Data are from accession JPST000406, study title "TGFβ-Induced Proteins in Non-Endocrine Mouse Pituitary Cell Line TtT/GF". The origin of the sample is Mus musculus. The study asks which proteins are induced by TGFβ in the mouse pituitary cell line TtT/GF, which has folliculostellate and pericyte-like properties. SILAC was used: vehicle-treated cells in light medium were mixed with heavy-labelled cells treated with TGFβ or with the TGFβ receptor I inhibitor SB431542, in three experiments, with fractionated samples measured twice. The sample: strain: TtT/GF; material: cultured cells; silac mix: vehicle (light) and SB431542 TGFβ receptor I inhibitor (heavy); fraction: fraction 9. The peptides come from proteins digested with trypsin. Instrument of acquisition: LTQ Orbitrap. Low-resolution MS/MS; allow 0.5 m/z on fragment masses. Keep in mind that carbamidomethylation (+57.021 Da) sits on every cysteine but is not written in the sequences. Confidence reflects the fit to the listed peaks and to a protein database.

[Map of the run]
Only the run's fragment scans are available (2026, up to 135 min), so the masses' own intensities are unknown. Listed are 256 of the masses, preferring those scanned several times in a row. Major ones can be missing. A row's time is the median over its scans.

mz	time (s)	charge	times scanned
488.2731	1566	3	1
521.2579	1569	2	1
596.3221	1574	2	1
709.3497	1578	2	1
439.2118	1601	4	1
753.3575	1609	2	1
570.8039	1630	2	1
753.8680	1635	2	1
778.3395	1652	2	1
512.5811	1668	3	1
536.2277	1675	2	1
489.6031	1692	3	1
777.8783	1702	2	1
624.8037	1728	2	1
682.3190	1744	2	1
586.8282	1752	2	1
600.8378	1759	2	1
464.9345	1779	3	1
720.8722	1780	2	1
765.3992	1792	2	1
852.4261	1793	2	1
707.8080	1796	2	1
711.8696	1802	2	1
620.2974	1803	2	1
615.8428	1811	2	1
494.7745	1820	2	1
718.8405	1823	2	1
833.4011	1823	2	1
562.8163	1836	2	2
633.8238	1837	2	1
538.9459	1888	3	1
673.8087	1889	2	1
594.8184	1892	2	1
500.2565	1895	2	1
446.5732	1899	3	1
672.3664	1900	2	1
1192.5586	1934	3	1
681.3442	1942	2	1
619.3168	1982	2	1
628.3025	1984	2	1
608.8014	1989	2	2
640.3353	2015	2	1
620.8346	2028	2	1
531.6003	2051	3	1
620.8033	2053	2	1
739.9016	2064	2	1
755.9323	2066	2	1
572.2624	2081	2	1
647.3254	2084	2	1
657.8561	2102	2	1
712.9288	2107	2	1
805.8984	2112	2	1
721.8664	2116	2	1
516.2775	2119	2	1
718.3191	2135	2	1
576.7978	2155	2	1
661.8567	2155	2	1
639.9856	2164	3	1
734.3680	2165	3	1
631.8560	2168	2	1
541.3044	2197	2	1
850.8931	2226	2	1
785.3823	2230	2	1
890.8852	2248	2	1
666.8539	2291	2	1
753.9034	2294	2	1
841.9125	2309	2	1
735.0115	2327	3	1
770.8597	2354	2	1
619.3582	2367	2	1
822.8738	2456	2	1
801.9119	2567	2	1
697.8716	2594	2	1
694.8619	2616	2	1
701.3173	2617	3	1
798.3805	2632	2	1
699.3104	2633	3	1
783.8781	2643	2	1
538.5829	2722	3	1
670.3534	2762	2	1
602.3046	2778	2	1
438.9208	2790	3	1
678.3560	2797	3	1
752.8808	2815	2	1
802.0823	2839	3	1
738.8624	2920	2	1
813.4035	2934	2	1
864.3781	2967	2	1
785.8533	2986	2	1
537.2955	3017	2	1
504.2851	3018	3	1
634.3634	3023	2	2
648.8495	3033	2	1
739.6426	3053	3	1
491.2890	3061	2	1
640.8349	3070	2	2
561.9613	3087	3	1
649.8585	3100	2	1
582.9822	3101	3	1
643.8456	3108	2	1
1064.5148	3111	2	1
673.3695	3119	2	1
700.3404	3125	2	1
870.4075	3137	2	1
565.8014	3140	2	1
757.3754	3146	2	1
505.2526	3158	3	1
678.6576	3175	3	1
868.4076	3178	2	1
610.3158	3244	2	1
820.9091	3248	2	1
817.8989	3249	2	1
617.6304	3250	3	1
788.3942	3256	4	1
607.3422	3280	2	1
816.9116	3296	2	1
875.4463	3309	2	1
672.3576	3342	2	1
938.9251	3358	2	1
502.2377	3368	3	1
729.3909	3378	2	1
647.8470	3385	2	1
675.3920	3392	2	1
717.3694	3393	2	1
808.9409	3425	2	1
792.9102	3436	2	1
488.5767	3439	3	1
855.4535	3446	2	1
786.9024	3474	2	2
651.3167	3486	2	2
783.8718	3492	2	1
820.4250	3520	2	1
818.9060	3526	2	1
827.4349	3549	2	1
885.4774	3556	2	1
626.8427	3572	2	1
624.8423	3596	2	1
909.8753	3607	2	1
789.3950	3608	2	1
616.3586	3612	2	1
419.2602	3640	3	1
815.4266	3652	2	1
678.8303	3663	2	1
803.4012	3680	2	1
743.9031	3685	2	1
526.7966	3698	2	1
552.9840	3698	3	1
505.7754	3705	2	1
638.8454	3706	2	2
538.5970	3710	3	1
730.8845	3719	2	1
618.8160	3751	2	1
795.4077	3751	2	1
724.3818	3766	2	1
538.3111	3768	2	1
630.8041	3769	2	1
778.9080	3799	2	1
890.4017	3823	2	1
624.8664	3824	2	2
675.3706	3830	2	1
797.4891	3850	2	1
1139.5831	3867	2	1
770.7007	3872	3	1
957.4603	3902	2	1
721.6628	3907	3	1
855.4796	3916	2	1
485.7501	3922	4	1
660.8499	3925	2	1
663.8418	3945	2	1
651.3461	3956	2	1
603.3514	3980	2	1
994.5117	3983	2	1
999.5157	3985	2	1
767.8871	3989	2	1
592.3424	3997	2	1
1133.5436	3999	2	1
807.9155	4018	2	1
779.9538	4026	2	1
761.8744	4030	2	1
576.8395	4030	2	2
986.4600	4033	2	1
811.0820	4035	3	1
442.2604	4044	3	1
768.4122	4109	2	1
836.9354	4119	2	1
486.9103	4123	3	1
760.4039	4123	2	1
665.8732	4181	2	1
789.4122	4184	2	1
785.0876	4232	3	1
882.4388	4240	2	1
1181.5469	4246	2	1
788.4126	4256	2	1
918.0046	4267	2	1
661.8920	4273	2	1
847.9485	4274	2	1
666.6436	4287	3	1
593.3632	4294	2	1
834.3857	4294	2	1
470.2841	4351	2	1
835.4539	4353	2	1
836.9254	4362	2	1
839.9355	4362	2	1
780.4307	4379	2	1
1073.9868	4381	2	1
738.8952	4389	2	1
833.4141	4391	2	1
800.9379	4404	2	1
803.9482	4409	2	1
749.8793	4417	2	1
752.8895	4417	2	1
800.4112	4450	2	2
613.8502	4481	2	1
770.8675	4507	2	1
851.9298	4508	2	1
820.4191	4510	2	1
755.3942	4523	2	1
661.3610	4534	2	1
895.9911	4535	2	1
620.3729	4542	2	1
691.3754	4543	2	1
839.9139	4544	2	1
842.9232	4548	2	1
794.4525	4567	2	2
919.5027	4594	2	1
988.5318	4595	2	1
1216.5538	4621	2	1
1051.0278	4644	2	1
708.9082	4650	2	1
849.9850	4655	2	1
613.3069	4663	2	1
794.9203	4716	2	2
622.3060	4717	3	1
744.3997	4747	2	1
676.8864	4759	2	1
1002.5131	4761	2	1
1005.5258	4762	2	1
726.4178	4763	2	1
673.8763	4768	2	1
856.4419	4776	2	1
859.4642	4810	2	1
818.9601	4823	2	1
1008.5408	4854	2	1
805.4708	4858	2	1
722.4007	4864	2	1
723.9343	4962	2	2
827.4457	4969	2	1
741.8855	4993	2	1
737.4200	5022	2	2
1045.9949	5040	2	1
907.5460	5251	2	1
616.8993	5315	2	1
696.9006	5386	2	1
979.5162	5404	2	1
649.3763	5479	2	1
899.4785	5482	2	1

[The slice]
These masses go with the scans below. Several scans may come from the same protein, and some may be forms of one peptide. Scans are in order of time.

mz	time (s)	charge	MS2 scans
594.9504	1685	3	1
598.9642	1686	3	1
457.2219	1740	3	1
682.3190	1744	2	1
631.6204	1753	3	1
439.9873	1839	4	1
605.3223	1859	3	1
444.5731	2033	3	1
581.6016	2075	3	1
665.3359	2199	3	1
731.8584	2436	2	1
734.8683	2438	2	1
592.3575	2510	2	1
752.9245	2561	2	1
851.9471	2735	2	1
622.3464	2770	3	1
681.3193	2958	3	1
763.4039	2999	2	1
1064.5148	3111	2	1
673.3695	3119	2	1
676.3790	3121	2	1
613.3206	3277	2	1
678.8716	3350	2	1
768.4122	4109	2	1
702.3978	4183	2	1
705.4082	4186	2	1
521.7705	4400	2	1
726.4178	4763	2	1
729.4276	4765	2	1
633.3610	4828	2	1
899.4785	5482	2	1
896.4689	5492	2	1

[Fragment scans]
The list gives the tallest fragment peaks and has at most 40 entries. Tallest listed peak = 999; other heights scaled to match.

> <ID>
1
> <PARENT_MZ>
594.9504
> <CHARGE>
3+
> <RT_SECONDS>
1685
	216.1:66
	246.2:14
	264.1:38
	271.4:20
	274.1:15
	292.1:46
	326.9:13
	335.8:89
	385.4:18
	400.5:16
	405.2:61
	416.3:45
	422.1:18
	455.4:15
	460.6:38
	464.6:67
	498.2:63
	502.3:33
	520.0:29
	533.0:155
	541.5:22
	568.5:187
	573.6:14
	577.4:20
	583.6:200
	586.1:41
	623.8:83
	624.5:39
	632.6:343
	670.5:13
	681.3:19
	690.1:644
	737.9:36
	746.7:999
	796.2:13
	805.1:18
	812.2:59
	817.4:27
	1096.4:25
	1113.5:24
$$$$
Peptide call: CMIDQAHQEERPIR
Match confidence: 0.99
Protein: Eukaryotic translation initiation factor 3 subunit K (Eif3k, Q9DBZ5)
Interpreted peaks: 264.1 a2; 292.1 b2; 335.8 y5++; 405.2 b3; 460.6 y11+++; 464.6 y7++; 498.2 y12+++; 502.3 b4-H2O; 533.0 y8++; 541.5 y4; 568.5 y9++; 623.8 y10-H2O++ or y10-NH3++; 632.6 y10++; 690.1 y11++; 746.7 y12++; 812.2 y13++; 1096.4 b9-NH3; 1113.5 b9

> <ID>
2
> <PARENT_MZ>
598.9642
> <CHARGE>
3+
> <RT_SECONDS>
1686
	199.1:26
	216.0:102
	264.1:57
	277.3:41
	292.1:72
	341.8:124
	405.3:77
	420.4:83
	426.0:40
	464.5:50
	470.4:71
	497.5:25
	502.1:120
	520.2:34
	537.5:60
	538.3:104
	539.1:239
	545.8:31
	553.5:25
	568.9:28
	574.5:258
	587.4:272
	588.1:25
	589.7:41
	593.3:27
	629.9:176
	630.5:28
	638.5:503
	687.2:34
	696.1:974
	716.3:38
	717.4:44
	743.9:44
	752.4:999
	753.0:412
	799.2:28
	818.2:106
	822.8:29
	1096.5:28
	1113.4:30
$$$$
Relative to scan 1, the neutral mass is about 12.04 Da heavier. Recurring here: that scan's b2, b3 and b9. Shifted by that mass, divided by the ion's charge: that scan's y4 to 553.5, y5++ to 341.8, y7++ to 470.4, y9++ to 574.5, y10++ to 638.5.
Peptide call: CMIDQAHQEER[Label:13C(6)]PIR[Label:13C(6)]
Match confidence: 0.99
Protein: Eukaryotic translation initiation factor 3 subunit K (Eif3k, Q9DBZ5)
Interpreted peaks: 264.1 a2; 292.1 b2; 341.8 y5++; 405.3 b3; 426.0 y10+++; 464.5 y11+++; 470.4 y7++; 502.1 b4-H2O or y12+++; 520.2 b4; 539.1 y8++ or b13+++; 545.8 y13+++; 553.5 y4; 574.5 y9++; 638.5 y10++; 696.1 y11++; 752.4 y12++; 818.2 y13++; 1113.4 b9

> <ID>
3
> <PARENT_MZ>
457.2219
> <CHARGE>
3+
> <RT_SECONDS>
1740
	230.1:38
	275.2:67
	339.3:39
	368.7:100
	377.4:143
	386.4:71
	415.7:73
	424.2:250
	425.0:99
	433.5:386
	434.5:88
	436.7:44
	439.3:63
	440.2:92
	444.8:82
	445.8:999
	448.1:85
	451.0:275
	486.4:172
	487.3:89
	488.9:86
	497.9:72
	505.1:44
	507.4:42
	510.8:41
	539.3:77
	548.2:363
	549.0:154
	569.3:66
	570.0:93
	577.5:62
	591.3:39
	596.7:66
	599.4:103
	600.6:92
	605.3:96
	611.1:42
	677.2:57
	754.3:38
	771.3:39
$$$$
Peptide call: CNTEEHIFVSK[Label:13C(6)]
Match confidence: 0.99
Protein: Lysosome-associated membrane glycoprotein 1 (Lamp1, P11438)
Interpreted peaks: 275.2 b2; 339.3 y3; 368.7 y6++; 377.4 b6-H2O++; 386.4 b6++; 433.5 y7++; 486.4 y4; 488.9 y8-H2O++; 497.9 y8++; 505.1 b4; 548.2 y9++; 599.4 y5; 605.3 y10++; 771.3 b6

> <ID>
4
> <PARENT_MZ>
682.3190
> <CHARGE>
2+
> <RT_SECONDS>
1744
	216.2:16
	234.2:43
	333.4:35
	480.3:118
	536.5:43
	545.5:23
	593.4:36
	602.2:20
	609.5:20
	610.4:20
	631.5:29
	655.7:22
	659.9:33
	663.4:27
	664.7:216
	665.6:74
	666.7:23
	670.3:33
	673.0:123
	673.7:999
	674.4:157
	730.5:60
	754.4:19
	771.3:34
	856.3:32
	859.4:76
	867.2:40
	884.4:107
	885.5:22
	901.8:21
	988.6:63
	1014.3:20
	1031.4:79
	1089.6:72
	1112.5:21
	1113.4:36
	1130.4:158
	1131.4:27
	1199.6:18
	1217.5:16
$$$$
Against scan 3, this peptide measures about 6.02 Da lighter. The peaks in common include that scan's b6. Moved by the same mass, divided by the ion's charge: scan 3's y3 to 333.4, y4 to 480.3, y5 to 593.4, y9++ to 545.5.
Peptide call: CNTEEHIFVSK
Match confidence: 0.99
Protein: Lysosome-associated membrane glycoprotein 1 (Lamp1, P11438)
Interpreted peaks: 216.2 y2-H2O; 234.2 y2; 333.4 y3; 480.3 y4; 545.5 y9++; 593.4 y5; 673.7 p-H2O++; 730.5 y6; 754.4 b6-NH3; 771.3 b6; 856.3 a7; 859.4 y7; 884.4 b7; 885.5 b7 iso1; 988.6 y8; 1031.4 b8; 1089.6 y9; 1112.5 b9-H2O; 1130.4 b9; 1131.4 b9 iso1; 1199.6 b10-H2O; 1217.5 b10

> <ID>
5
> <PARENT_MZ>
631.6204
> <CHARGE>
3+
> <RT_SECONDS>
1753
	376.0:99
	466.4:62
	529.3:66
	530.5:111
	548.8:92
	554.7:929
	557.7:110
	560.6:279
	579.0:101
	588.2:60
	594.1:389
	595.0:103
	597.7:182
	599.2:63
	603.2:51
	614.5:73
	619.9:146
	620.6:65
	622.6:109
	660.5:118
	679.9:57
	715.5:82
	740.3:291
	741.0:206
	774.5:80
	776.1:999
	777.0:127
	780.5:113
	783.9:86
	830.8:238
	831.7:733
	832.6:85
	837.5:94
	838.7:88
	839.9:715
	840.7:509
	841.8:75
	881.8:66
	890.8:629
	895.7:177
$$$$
Peptide call: ITQACMEGHDFHEGVR[Label:13C(6)]
Match confidence: 0.99
Protein: 3-hydroxyisobutyryl-CoA hydrolase, mitochondrial (Hibch, Q8QZS1)
Interpreted peaks: 376.0 y6++; 466.4 y4; 530.5 y9++; 560.6 y14+++; 594.1 y15+++; 603.2 y5; 660.5 y11++; 740.3 y12++; 776.1 y13++; 839.9 y14++; 890.8 y15++

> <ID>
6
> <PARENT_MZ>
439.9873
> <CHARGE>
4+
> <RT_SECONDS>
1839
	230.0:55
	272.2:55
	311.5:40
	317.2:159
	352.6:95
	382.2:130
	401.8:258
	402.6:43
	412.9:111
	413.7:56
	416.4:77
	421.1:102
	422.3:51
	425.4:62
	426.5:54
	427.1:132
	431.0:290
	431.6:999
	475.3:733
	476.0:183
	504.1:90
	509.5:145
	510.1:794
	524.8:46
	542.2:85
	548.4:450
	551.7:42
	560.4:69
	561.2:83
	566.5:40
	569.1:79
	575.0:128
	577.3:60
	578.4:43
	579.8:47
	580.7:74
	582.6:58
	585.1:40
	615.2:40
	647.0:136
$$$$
Peptide call: NDTK[Label:13C(6)]EDVFVHQTAIK[Label:13C(6)]
Match confidence: 0.99
Protein: Y-box-binding protein 1 (Ybx1, P62960) (or a close relative)
Interpreted peaks: 230.0 b2; 401.8 y7++; 431.6 y11+++; 475.3 y8++; 510.1 y13+++; 524.8 y9++; 548.4 y14+++; 577.3 b5-NH3; 647.0 y11++

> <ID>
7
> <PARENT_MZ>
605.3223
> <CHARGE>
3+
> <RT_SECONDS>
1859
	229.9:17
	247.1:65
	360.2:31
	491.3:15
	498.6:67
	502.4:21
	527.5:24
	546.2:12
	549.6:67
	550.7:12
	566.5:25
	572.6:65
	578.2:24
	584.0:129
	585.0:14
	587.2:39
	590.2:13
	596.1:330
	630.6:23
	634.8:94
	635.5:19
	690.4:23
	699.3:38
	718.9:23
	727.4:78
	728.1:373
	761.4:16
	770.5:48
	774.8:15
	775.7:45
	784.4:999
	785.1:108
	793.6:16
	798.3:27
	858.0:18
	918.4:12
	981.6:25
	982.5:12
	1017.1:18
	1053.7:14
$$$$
Peptide call: DLRHTHGKGEPSRPAR
Match confidence: 0.90
Protein: Biorientation of chromosomes in cell division protein 1-like 1 (Bod1l, E9Q6J5)
Interpreted peaks: 566.5 b10++; 596.1 y11++; 727.4 b13-H2O++; 785.1 b14++

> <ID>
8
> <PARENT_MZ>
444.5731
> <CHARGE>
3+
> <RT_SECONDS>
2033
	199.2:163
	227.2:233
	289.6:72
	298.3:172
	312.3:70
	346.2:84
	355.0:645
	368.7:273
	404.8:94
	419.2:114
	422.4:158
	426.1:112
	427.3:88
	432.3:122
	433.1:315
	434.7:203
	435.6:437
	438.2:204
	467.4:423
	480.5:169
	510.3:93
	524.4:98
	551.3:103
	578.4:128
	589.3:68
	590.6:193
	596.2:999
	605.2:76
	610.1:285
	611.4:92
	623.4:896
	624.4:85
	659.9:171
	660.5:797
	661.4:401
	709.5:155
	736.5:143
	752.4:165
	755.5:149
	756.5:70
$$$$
Peptide call: ISHGEVLEWQK[Label:13C(6)]
Match confidence: 0.99
Protein: Serrate RNA effector molecule homolog (Srrt, Q99MR6)
Interpreted peaks: 312.3 b6++; 355.0 y5++; 368.7 b7++; 404.8 y6++; 433.1 b8++; 467.4 y3; 524.4 b5; 578.4 y4-H2O; 590.6 b10++; 596.2 y4; 605.2 b6-H2O; 610.1 y10++; 623.4 b6; 624.4 b6 iso1; 709.5 y5; 736.5 b7

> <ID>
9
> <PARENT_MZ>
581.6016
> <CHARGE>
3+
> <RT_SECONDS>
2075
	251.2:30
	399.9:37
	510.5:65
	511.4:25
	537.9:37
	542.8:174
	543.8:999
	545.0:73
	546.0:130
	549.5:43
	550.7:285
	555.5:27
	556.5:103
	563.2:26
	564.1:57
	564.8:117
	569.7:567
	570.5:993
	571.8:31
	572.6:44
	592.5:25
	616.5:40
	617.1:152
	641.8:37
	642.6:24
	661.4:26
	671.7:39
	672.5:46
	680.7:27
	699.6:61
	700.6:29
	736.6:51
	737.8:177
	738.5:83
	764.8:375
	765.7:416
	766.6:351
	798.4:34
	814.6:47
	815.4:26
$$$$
Peptide call: NPGNQAAYEHFETMK[Label:13C(6)]
Match confidence: 0.99
Protein: Vinculin (Vcl, Q64727)
Interpreted peaks: 543.8 y14+++; 546.0 y8++; 617.1 y10++; 661.4 y5; 737.8 y12++; 798.4 y6

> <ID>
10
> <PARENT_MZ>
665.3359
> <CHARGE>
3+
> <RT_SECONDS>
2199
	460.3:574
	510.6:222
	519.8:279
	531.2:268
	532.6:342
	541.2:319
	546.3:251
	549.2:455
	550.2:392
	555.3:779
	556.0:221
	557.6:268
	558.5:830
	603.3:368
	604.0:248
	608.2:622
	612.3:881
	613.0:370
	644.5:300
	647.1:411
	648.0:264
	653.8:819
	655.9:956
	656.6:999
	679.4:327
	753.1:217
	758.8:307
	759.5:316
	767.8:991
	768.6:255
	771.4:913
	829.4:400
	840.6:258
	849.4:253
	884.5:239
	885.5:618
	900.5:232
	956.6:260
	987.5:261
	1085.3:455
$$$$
Peptide call: AHSVNGITEEANPTIYSGK[Label:13C(6)]
Match confidence: 0.90
Protein: Cold shock domain-containing protein E1 (Csde1, Q91W50)
Interpreted peaks: 460.3 y4; 519.8 b10++; 546.3 b11-H2O++; 555.3 b11++; 608.2 y11++; 612.3 b12++; 679.4 b7; 767.8 b15++; 771.4 y7; 840.6 b16-H2O++; 849.4 b16++; 885.5 y8; 956.6 y9

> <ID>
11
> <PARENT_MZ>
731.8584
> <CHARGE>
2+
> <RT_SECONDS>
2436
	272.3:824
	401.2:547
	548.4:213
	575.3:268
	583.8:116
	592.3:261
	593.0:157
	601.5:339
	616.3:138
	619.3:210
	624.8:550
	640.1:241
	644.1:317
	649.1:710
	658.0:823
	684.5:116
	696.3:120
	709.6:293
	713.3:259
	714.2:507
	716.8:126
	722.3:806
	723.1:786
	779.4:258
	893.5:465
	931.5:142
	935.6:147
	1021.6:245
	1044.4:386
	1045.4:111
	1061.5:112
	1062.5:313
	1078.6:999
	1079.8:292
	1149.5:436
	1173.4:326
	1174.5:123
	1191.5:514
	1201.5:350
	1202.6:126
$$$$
Peptide call: ITVAGQNCAFEPR
Match confidence: 0.99
Protein: Plexin-B2 (Plxnb2, B2RXS4)
Interpreted peaks: 272.3 y2; 401.2 y3; 548.4 y4; 575.3 y10++; 619.3 y5; 624.8 y11++; 684.5 b7; 779.4 y6; 893.5 y7; 1021.6 y8; 1061.5 y9-NH3; 1062.5 b10; 1078.6 y9; 1149.5 y10; 1191.5 b11

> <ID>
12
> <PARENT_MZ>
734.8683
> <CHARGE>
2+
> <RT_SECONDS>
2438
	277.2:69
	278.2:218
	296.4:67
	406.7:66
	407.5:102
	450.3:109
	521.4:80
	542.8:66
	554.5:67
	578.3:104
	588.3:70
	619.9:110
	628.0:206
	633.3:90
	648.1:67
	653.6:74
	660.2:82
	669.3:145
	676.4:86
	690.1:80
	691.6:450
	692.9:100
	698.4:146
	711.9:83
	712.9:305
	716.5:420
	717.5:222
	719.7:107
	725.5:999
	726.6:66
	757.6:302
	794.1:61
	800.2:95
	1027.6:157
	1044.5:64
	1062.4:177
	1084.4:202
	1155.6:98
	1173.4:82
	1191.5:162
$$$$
Against scan 11, the neutral mass is about 6.02 Da heavier. Shared peaks include scan 11's b10 and b11. Moved by the same mass: that scan's y2 to 278.2, y3 to 407.5, y4 to 554.5, y8 to 1027.6, y9 to 1084.4.
Peptide call: ITVAGQNCAFEPR[Label:13C(6)]
Match confidence: 0.99
Protein: Plexin-B2 (Plxnb2, B2RXS4)
Interpreted peaks: 278.2 y2; 296.4 b3-H2O; 407.5 y3; 450.3 y7++; 542.8 y9++; 554.5 y4; 578.3 y10++; 628.0 y11++; 669.3 y12-H2O++; 725.5 p-H2O++; 1027.6 y8; 1044.5 b10-H2O; 1062.4 b10; 1084.4 y9; 1155.6 y10; 1173.4 b11-H2O; 1191.5 b11

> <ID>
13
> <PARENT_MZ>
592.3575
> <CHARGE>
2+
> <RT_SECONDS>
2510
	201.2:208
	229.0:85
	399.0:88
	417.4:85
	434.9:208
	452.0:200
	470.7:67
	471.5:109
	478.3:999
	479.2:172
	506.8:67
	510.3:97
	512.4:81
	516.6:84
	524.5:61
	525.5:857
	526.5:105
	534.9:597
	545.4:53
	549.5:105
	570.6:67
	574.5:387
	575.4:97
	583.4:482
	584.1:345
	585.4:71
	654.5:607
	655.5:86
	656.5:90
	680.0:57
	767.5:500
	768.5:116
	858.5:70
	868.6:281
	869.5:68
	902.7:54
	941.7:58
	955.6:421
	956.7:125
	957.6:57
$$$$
Peptide call: DISTLEPLK[Label:13C(6)]R[Label:13C(6)]
Match confidence: 0.99
Protein: Acidic leucine-rich nuclear phosphoprotein 32 family member B (Anp32b, Q9EST5)
Interpreted peaks: 201.2 a2; 229.0 b2; 417.4 b4; 434.9 y7++; 478.3 y8++; 512.4 b5-H2O; 525.5 y4; 526.5 y4 iso1; 534.9 y9++; 583.4 p-H2O++; 654.5 y5; 655.5 y5 iso1; 767.5 y6; 768.5 y6 iso1; 868.6 y7; 955.6 y8; 956.7 y8 iso1

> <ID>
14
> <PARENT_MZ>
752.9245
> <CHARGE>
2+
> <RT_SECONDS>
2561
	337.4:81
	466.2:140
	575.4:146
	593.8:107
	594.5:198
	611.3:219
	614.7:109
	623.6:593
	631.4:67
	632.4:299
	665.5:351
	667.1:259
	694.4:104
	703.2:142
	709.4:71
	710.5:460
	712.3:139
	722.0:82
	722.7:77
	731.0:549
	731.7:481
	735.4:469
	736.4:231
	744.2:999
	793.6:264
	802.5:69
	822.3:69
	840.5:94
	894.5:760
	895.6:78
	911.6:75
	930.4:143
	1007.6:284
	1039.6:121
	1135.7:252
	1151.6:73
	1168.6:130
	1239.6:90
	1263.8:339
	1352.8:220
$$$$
Peptide call: LQQQLTQAQEALK[Label:13C(6)]
Match confidence: 0.99
Protein: Transducin beta-like protein 2 (Tbl2, Q9R099)
Interpreted peaks: 337.4 y3; 466.2 y4; 594.5 y5; 611.3 b5; 623.6 y11-H2O++; 632.4 y11++; 665.5 y6; 694.4 b6-H2O; 712.3 b6; 744.2 p-H2O++; 793.6 y7; 822.3 b7-H2O; 840.5 b7; 894.5 y8; 895.6 y8 iso1; 911.6 b8; 1007.6 y9; 1039.6 b9; 1135.7 y10; 1151.6 b10-NH3; 1168.6 b10; 1239.6 b11; 1263.8 y11; 1352.8 b12

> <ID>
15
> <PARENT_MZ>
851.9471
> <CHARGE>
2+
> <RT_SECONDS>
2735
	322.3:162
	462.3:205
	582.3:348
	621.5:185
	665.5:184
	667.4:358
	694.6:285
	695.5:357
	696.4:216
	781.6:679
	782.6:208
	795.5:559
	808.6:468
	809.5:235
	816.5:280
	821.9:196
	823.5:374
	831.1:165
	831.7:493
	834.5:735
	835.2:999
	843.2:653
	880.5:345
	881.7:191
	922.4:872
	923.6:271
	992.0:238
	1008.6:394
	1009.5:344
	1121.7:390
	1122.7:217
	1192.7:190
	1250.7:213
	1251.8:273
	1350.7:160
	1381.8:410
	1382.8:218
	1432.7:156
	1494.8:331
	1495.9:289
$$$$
Peptide call: AHLMEIQVNGGTVAEK[Label:13C(6)]
Match confidence: 0.99
Protein: Large ribosomal subunit protein uL3 (Rpl3, P27659)
Interpreted peaks: 322.3 b3; 582.3 b5; 667.4 y7; 695.5 b6; 781.6 y8; 782.6 y8 iso1; 795.5 a7; 816.5 y15++; 823.5 b7; 843.2 p-H2O++; 880.5 y9; 881.7 y9 iso1; 922.4 b8; 923.6 b8 iso1; 1008.6 y10; 1121.7 y11; 1122.7 y11 iso1; 1250.7 y12; 1251.8 b12; 1350.7 b13; 1381.8 y13; 1382.8 y13 iso1; 1494.8 y14; 1495.9 y14 iso1

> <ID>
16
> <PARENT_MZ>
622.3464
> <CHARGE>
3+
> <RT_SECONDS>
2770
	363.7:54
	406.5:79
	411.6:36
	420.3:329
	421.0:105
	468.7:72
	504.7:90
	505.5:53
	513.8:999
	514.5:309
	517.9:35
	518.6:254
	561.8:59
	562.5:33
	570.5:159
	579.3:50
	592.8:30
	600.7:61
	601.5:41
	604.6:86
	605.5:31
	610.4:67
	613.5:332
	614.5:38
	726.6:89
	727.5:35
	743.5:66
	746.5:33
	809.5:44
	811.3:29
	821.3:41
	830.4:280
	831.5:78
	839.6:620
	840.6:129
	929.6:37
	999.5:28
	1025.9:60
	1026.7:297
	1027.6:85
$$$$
Peptide call: LK[Label:13C(6)]DHLLIPVSNSEMEK[Label:13C(6)]
Match confidence: 0.90
Protein: N(G),N(G)-dimethylarginine dimethylaminohydrolase 1 (Ddah1, Q9CWS0)
Interpreted peaks: 420.3 b7++; 513.8 y9++; 518.6 b9++; 570.5 y10++; 613.5 b5; 614.5 b5 iso1; 726.6 b6; 727.5 b6 iso1; 743.5 y6; 809.5 y14++; 830.4 y7; 831.5 y7 iso1; 839.6 b7; 840.6 b7 iso1; 929.6 y8; 1026.7 y9; 1027.6 y9 iso1

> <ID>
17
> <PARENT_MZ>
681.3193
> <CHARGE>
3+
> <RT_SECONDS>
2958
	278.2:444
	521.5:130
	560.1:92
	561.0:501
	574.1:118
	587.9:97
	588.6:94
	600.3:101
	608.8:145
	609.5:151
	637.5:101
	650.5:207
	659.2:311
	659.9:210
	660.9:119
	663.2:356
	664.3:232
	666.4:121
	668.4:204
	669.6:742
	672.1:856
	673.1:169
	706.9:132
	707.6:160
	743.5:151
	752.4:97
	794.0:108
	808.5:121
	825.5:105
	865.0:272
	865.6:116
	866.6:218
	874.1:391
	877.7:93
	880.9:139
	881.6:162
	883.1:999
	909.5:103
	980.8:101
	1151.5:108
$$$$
Peptide call: YFLNHNDQTTTWQDPR[Label:13C(6)]
Match confidence: 0.99
Protein: Transcriptional coactivator YAP1 (Yap1, P46938)
Interpreted peaks: 278.2 y2; 521.5 y4; 561.0 y9-H2O++; 668.4 b11++; 707.6 y5; 808.5 y6; 825.5 b13++; 866.6 y14++; 874.1 b14-H2O++; 883.1 b14++; 909.5 y7

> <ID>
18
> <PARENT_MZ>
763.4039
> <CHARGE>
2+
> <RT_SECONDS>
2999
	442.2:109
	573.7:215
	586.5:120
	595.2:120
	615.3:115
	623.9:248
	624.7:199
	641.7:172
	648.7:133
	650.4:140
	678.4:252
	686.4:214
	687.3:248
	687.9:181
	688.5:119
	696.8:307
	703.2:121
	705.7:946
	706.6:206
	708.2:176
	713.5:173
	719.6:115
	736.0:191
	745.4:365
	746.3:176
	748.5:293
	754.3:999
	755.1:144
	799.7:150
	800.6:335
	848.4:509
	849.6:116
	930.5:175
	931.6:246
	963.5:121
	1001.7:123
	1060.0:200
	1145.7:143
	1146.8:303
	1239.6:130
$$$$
Peptide call: DYTSGAMLTGELK[Label:13C(6)]K[Label:13C(6)]
Match confidence: 0.99
Protein: Tryptophan--tRNA ligase, cytoplasmic (Wars1, P32921)
Interpreted peaks: 586.5 y5; 595.2 b6; 624.7 y12++; 687.3 y6 or b13++; 708.2 b7-H2O; 754.3 p-H2O++; 800.6 y7; 931.6 y8; 1146.8 y11; 1239.6 b12

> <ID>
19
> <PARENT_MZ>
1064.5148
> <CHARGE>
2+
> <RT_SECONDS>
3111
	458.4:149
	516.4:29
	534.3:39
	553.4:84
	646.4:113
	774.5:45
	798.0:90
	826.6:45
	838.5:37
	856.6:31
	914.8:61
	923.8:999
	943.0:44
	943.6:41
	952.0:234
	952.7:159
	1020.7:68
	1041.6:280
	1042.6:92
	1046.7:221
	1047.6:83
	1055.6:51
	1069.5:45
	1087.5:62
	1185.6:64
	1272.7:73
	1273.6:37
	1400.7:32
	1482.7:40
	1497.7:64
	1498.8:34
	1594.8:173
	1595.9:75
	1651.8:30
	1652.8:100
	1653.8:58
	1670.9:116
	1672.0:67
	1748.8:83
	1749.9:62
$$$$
Peptide call: GPAGPPGPPGASGSPGLQGMPGER
Match confidence: 0.99
Protein: Collagen alpha-1(III) chain (Col3a1, P08121)
Interpreted peaks: 458.4 y4; 516.4 b7-H2O; 534.3 b7; 646.4 y6; 774.5 y7; 798.0 y17++; 826.6 y18++; 838.5 b11-H2O; 856.6 b11; 923.8 y20++; 943.0 y21-H2O++; 943.6 b12; 952.0 y21++; 1041.6 y10; 1042.6 y10 iso1; 1055.6 p-H2O++; 1069.5 b14-H2O; 1087.5 b14; 1185.6 y12; 1272.7 y13; 1273.6 y13 iso1; 1400.7 y15; 1482.7 b18; 1497.7 y16; 1498.8 y16 iso1; 1594.8 y17; 1595.9 y17 iso1; 1651.8 y18; 1652.8 b20-H2O; 1670.9 b20; 1672.0 b20 iso1; 1748.8 y19

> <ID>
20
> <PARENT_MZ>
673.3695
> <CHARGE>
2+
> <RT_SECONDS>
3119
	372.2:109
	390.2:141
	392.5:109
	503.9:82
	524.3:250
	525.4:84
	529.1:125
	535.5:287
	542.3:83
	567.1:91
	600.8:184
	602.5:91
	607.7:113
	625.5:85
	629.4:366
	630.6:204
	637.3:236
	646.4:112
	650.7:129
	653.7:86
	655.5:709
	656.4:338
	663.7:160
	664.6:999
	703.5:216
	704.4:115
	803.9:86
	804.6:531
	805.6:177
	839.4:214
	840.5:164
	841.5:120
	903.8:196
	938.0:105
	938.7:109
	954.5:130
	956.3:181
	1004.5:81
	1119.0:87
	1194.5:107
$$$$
Peptide call: AGVNTVTTLVENK
Match confidence: 0.99
Protein: Large ribosomal subunit protein eL8 (Rpl7a, P12970)
Interpreted peaks: 372.2 y3-H2O; 390.2 y3; 524.3 b6-H2O; 525.4 b6-H2O iso1; 542.3 b6; 602.5 y5; 625.5 b7-H2O; 664.6 p-H2O++; 703.5 y6; 704.4 y6 iso1; 804.6 y7; 805.6 y7 iso1; 839.4 b9-H2O; 903.8 y8; 938.7 b10-H2O; 1004.5 y9

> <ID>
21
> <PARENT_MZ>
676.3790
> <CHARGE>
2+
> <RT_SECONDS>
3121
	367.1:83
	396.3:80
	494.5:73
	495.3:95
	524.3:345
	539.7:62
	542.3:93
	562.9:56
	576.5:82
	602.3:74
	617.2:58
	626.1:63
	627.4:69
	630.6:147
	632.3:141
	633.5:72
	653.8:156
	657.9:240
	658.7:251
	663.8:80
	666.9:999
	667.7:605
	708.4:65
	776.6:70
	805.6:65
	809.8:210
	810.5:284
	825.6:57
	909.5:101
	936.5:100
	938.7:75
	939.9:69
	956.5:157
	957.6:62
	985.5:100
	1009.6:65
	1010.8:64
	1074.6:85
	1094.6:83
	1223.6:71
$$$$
Relative to scan 20, the neutral mass is about 6.02 Da heavier. Recurring here: that scan's b6. Shifted by that mass: that scan's y3 to 396.3, y7 to 810.5, y8 to 909.5.
Peptide call: AGVNTVTTLVENK[Label:13C(6)]
Match confidence: 0.99
Protein: Large ribosomal subunit protein eL8 (Rpl7a, P12970)
Interpreted peaks: 396.3 y3; 495.3 y4; 524.3 b6-H2O; 542.3 b6; 562.9 y10++; 666.9 p-H2O++; 810.5 y7; 909.5 y8; 938.7 b10-H2O; 956.5 b10; 957.6 b10 iso1; 1223.6 y11

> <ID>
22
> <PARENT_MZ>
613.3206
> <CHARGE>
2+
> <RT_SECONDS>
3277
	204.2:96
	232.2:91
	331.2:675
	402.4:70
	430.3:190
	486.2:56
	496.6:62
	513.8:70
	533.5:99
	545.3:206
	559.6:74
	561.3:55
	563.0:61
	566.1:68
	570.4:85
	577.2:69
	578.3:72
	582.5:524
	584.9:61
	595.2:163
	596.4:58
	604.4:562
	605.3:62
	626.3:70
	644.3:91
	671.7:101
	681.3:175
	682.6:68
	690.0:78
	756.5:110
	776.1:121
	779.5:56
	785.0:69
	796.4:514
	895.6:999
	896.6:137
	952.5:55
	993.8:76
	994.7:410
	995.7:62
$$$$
Peptide call: CAVVDVPFGGAK[Label:13C(6)]
Match confidence: 0.99
Protein: Glutamate dehydrogenase 1, mitochondrial (Glud1, P26443)
Interpreted peaks: 204.2 a2; 232.2 b2; 331.2 b3; 402.4 a4; 430.3 b4; 533.5 y11++; 545.3 b5; 582.5 y6; 604.4 p-H2O++; 626.3 b6-H2O; 644.3 b6; 681.3 y7; 779.5 y8-NH3; 796.4 y8; 895.6 y9; 896.6 y9 iso1; 994.7 y10; 995.7 y10 iso1

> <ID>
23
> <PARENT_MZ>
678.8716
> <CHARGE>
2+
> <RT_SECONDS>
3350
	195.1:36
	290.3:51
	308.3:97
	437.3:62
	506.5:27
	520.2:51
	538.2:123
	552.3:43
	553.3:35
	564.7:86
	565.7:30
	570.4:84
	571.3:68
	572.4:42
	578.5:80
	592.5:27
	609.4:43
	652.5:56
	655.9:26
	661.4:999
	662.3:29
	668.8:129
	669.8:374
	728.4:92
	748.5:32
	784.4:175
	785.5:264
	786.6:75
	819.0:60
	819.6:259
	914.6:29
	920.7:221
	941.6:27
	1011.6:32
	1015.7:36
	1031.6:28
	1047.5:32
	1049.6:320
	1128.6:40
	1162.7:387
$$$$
Peptide call: GHLETPIWIER[Label:13C(6)]
Match confidence: 0.99
Protein: Neutral alpha-glucosidase AB (Ganab, Q8BHN3)
Interpreted peaks: 195.1 b2; 290.3 b3-H2O; 308.3 b3; 437.3 b4; 520.2 b5-H2O; 538.2 b5; 592.5 y4-NH3; 609.4 y4; 669.8 p-H2O++; 748.5 b7; 819.6 y6; 920.7 y7; 1031.6 y8-H2O; 1047.5 b9; 1049.6 y8; 1162.7 y9

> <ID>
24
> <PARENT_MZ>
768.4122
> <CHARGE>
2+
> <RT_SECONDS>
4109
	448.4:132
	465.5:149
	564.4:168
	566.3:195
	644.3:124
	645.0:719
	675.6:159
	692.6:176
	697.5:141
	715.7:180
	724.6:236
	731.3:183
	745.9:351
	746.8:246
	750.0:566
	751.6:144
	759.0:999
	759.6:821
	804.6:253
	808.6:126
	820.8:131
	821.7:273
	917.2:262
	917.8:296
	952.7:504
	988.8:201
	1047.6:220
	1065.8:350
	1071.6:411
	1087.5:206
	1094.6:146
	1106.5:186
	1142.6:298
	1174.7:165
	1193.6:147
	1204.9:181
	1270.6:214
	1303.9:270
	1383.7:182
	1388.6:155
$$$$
Peptide call: SPSAQLMEQVAQLK[Label:13C(6)]
Match confidence: 0.99
Protein: Dynactin subunit 1 (Dctn1, O08788)
Interpreted peaks: 448.4 y4-NH3; 465.5 y4; 564.4 y5; 566.3 b6-H2O; 692.6 y6; 697.5 b7-H2O; 759.0 p-H2O++; 804.6 y7-NH3; 821.7 y7; 952.7 y8; 1065.8 y9; 1071.6 b10; 1142.6 b11; 1193.6 y10; 1270.6 b12; 1383.7 b13

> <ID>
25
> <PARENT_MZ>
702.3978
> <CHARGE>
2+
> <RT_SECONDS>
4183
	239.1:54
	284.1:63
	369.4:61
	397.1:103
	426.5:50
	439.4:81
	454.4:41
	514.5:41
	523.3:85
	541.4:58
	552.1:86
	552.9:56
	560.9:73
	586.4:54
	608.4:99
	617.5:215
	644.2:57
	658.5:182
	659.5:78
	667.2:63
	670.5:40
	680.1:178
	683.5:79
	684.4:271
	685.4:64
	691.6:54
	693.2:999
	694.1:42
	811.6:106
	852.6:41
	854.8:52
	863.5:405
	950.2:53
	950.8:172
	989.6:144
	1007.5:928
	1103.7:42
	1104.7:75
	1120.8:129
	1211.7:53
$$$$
Peptide call: VALIGSPVDLTYR
Match confidence: 0.99
Protein: NADH-ubiquinone oxidoreductase 75 kDa subunit, mitochondrial (Ndufs1, Q91VD9)
Interpreted peaks: 284.1 b3; 369.4 a4; 397.1 b4; 426.5 a5; 439.4 y3; 454.4 b5; 523.3 b6-H2O; 541.4 b6; 552.1 y4 or y10-H2O++; 560.9 y10++; 608.4 y11-H2O++; 617.5 y11++; 667.2 y5; 693.2 p-H2O++; 852.6 b9; 863.5 y7; 950.8 y8; 989.6 y9-H2O; 1007.5 y9; 1103.7 y10-NH3; 1120.8 y10; 1211.7 b12-H2O

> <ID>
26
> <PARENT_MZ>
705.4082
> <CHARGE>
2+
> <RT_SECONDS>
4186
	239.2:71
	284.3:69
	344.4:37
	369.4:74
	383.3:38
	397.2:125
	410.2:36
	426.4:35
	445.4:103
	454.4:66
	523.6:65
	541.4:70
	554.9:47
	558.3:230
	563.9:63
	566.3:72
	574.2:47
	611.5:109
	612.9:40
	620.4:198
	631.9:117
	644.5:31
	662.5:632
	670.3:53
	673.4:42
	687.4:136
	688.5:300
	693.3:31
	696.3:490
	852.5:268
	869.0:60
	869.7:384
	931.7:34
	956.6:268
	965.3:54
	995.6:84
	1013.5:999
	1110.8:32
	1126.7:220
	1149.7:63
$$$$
Against scan 25, the neutral mass is about 6.02 Da heavier. The peaks in common include that scan's b3, b4, b5 and b9. Moved by the same mass: scan 25's y3 to 445.4, y5 to 673.4, y7 to 869.7, y8 to 956.6, y9 to 1013.5.
Peptide call: VALIGSPVDLTYR[Label:13C(6)]
Match confidence: 0.99
Protein: NADH-ubiquinone oxidoreductase 75 kDa subunit, mitochondrial (Ndufs1, Q91VD9)
Interpreted peaks: 284.3 b3; 344.4 y2; 369.4 a4; 397.2 b4; 426.4 a5; 445.4 y3; 454.4 b5; 554.9 y10-H2O++; 558.3 y4; 563.9 y10++; 611.5 y11-H2O++; 620.4 b7-H2O or y11++; 673.4 y5; 696.3 p-H2O++; 852.5 b9; 869.7 y7; 956.6 y8; 995.6 y9-H2O; 1013.5 y9; 1126.7 y10

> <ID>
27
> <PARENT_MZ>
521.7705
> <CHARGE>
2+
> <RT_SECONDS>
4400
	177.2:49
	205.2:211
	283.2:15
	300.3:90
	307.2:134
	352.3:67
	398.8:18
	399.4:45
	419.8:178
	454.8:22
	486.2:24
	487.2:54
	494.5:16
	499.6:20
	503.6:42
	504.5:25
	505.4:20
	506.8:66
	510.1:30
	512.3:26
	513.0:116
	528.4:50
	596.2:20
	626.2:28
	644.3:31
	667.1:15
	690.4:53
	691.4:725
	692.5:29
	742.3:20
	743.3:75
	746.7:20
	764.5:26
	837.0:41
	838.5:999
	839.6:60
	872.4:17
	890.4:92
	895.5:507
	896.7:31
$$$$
Peptide call: FGFYEVFK[Label:13C(6)]
Match confidence: 0.99
Protein: Solute carrier family 25 member 3 (Slc25a3, Q8VEM8)
Interpreted peaks: 177.2 a2; 205.2 b2; 283.2 y2-NH3; 300.3 y2; 352.3 b3; 399.4 y3; 419.8 y6++; 487.2 a4; 513.0 p-H2O++; 528.4 y4; 644.3 b5; 691.4 y5; 692.5 y5 iso1; 743.3 b6; 838.5 y6; 839.6 y6 iso1; 872.4 b7-H2O; 890.4 b7; 895.5 y7; 896.7 y7 iso1

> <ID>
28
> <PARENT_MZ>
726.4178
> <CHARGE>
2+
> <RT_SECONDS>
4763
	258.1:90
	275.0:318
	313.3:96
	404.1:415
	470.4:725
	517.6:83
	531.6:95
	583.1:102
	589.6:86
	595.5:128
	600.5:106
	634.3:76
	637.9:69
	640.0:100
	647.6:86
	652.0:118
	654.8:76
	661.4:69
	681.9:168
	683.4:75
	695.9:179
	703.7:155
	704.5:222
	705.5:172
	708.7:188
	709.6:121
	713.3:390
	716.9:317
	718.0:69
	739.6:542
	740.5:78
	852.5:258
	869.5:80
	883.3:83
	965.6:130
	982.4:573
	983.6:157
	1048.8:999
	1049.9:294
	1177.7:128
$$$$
Peptide call: NCEPVIGLVPILK
Match confidence: 0.99
Protein: Small ribosomal subunit protein uS7m (Mrps7, Q80X85)
Interpreted peaks: 258.1 b2-NH3; 275.0 b2; 404.1 b3; 470.4 y4; 583.1 b5-NH3; 589.6 y11++; 713.3 b6; 739.6 y7; 740.5 y7 iso1; 852.5 y8; 883.3 b8; 965.6 b9-NH3; 982.4 b9; 983.6 b9 iso1; 1048.8 y10; 1049.9 y10 iso1; 1177.7 y11

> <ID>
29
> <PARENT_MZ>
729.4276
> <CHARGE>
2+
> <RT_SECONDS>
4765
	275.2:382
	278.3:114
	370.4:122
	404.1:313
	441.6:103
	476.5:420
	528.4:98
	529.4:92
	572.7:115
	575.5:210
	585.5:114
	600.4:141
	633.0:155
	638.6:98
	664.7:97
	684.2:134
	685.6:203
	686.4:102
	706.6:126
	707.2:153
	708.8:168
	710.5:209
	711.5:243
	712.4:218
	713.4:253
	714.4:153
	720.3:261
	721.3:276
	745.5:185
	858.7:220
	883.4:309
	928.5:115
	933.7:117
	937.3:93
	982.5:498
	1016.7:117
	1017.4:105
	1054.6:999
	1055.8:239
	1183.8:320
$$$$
Compared with scan 28, this peptide measures about 6.02 Da heavier. Shared peaks include scan 28's b2, b3, b6, b8 and b9. Moved by the same mass: scan 28's y4 to 476.5, y7 to 745.5, y8 to 858.7, y10 to 1054.6, y11 to 1183.8.
Peptide call: NCEPVIGLVPILK[Label:13C(6)]
Match confidence: 0.99
Protein: Small ribosomal subunit protein uS7m (Mrps7, Q80X85)
Interpreted peaks: 275.2 b2; 404.1 b3; 476.5 y4; 575.5 y5; 600.4 b5; 713.4 b6; 714.4 b6 iso1; 720.3 p-H2O++; 721.3 p-NH3++; 745.5 y7; 858.7 y8; 883.4 b8; 982.5 b9; 1054.6 y10; 1055.8 y10 iso1; 1183.8 y11

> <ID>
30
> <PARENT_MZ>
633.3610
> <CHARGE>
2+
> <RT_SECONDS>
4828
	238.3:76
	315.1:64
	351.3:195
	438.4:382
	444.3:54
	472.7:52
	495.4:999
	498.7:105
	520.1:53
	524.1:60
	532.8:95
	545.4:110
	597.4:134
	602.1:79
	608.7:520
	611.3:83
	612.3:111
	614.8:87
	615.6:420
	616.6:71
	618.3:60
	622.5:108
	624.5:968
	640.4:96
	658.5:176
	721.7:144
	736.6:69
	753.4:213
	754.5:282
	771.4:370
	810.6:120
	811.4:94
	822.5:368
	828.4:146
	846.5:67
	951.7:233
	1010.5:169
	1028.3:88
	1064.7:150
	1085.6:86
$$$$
Peptide call: NSLETLLGSIGR[Label:13C(6)]
Match confidence: 0.99
Protein: COMM domain-containing protein 3 (Commd3, Q63829)
Interpreted peaks: 238.3 y2; 315.1 b3; 351.3 y3; 438.4 y4; 444.3 b4; 495.4 y5; 524.1 y10-H2O++; 545.4 b5; 608.7 y6; 624.5 p-H2O++; 640.4 b6-H2O; 658.5 b6; 721.7 y7; 753.4 b7-H2O; 754.5 b7-NH3; 771.4 b7; 810.6 b8-H2O; 822.5 y8; 828.4 b8; 951.7 y9; 1064.7 y10; 1085.6 b11

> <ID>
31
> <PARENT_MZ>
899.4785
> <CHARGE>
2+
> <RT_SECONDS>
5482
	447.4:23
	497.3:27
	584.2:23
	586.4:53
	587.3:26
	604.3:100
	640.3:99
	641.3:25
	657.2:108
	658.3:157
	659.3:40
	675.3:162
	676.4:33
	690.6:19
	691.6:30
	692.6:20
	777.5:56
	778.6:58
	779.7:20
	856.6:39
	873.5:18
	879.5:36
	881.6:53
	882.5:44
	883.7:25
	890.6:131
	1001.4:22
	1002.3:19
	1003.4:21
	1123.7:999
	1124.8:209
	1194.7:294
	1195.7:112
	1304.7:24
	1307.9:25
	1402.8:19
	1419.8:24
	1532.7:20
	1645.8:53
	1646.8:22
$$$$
Peptide call: SCENLAPFSTALQLLK[Label:13C(6)]
Match confidence: 0.95
Protein: Aminoacyl tRNA synthase complex-interacting multifunctional protein 2 (Aimp2, Q8R010)
Interpreted peaks: 586.4 b5-H2O; 604.3 b5; 657.2 b6-H2O; 658.3 b6-NH3; 659.3 b6-NH3 iso1; 675.3 b6; 676.4 b6 iso1; 691.6 y6; 879.5 y8; 890.6 p-H2O++; 1123.7 y10; 1124.8 y10 iso1; 1194.7 y11; 1195.7 y11 iso1; 1307.9 y12; 1419.8 b13; 1645.8 b15; 1646.8 b15 iso1

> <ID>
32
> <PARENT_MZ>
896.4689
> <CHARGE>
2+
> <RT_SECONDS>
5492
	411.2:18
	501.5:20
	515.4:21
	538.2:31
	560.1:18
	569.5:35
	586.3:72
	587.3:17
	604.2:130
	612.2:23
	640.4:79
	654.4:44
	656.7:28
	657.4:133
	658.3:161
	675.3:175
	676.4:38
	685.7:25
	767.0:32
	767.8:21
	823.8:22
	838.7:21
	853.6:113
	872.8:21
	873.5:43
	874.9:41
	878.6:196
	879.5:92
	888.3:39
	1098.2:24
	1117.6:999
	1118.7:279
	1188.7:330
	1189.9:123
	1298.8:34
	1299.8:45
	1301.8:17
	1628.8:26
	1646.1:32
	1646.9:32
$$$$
Relative to scan 31, the neutral mass is about 6.02 Da lighter. The peaks in common include scan 31's b5 and b6. Shifted by that mass: scan 31's y8 to 873.5, y10 to 1117.6, y11 to 1188.7, y12 to 1301.8.
Peptide call: SCENLAPFSTALQLLK
Match confidence: 0.90
Protein: Aminoacyl tRNA synthase complex-interacting multifunctional protein 2 (Aimp2, Q8R010)
Interpreted peaks: 501.5 y4; 586.3 b5-H2O; 604.2 b5; 657.4 b6-H2O; 658.3 b6-NH3; 675.3 b6; 676.4 b6 iso1; 873.5 y8; 1117.6 y10; 1118.7 y10 iso1; 1188.7 y11; 1301.8 y12; 1628.8 b15-NH3

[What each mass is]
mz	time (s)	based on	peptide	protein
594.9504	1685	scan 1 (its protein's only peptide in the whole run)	CMIDQAHQEERPIR	Eif3k (rests on one peptide)
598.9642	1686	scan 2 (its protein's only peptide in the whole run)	CMIDQAHQEER[Label:13C(6)]PIR[Label:13C(6)]	Eif3k (rests on one peptide)
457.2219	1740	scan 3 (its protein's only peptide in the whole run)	CNTEEHIFVSK[Label:13C(6)]	Lamp1 (rests on one peptide)
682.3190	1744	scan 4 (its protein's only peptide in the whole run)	CNTEEHIFVSK	Lamp1 (rests on one peptide)
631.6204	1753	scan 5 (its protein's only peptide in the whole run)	ITQACMEGHDFHEGVR[Label:13C(6)]	Hibch (rests on one peptide)
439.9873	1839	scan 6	NDTK[Label:13C(6)]EDVFVHQTAIK[Label:13C(6)]	Ybx1 (or a close relative)
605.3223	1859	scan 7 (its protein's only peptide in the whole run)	DLRHTHGKGEPSRPAR	Bod1l (rests on one peptide)
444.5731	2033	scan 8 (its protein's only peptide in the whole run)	ISHGEVLEWQK[Label:13C(6)]	Srrt (rests on one peptide)
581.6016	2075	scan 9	NPGNQAAYEHFETMK[Label:13C(6)]	Vcl
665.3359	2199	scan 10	AHSVNGITEEANPTIYSGK[Label:13C(6)]	Csde1
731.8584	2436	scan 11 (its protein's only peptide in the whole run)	ITVAGQNCAFEPR	Plxnb2 (rests on one peptide)
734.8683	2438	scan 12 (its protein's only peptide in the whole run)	ITVAGQNCAFEPR[Label:13C(6)]	Plxnb2 (rests on one peptide)
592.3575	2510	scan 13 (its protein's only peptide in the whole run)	DISTLEPLK[Label:13C(6)]R[Label:13C(6)]	Anp32b (rests on one peptide)
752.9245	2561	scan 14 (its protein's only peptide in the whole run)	LQQQLTQAQEALK[Label:13C(6)]	Tbl2 (rests on one peptide)
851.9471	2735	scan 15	AHLMEIQVNGGTVAEK[Label:13C(6)]	Rpl3
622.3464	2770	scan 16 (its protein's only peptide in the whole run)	LK[Label:13C(6)]DHLLIPVSNSEMEK[Label:13C(6)]	Ddah1 (rests on one peptide)
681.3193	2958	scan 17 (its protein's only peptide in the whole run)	YFLNHNDQTTTWQDPR[Label:13C(6)]	Yap1 (rests on one peptide)
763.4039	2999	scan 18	DYTSGAMLTGELK[Label:13C(6)]K[Label:13C(6)]	Wars1
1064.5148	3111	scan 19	GPAGPPGPPGASGSPGLQGMPGER	Col3a1
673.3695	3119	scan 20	AGVNTVTTLVENK	Rpl7a
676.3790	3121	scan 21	AGVNTVTTLVENK[Label:13C(6)]	Rpl7a
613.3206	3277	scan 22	CAVVDVPFGGAK[Label:13C(6)]	Glud1
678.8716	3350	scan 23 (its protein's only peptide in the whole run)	GHLETPIWIER[Label:13C(6)]	Ganab (rests on one peptide)
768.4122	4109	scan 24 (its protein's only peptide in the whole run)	SPSAQLMEQVAQLK[Label:13C(6)]	Dctn1 (rests on one peptide)
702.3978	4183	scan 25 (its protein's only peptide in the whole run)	VALIGSPVDLTYR	Ndufs1 (rests on one peptide)
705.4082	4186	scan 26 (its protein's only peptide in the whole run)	VALIGSPVDLTYR[Label:13C(6)]	Ndufs1 (rests on one peptide)
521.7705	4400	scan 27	FGFYEVFK[Label:13C(6)]	Slc25a3
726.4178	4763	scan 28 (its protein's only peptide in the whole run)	NCEPVIGLVPILK	Mrps7 (rests on one peptide)
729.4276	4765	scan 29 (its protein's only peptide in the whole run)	NCEPVIGLVPILK[Label:13C(6)]	Mrps7 (rests on one peptide)
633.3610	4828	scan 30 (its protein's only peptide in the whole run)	NSLETLLGSIGR[Label:13C(6)]	Commd3 (rests on one peptide)
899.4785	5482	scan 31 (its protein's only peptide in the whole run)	SCENLAPFSTALQLLK[Label:13C(6)]	Aimp2 (rests on one peptide)
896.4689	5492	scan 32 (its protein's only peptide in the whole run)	SCENLAPFSTALQLLK	Aimp2 (rests on one peptide)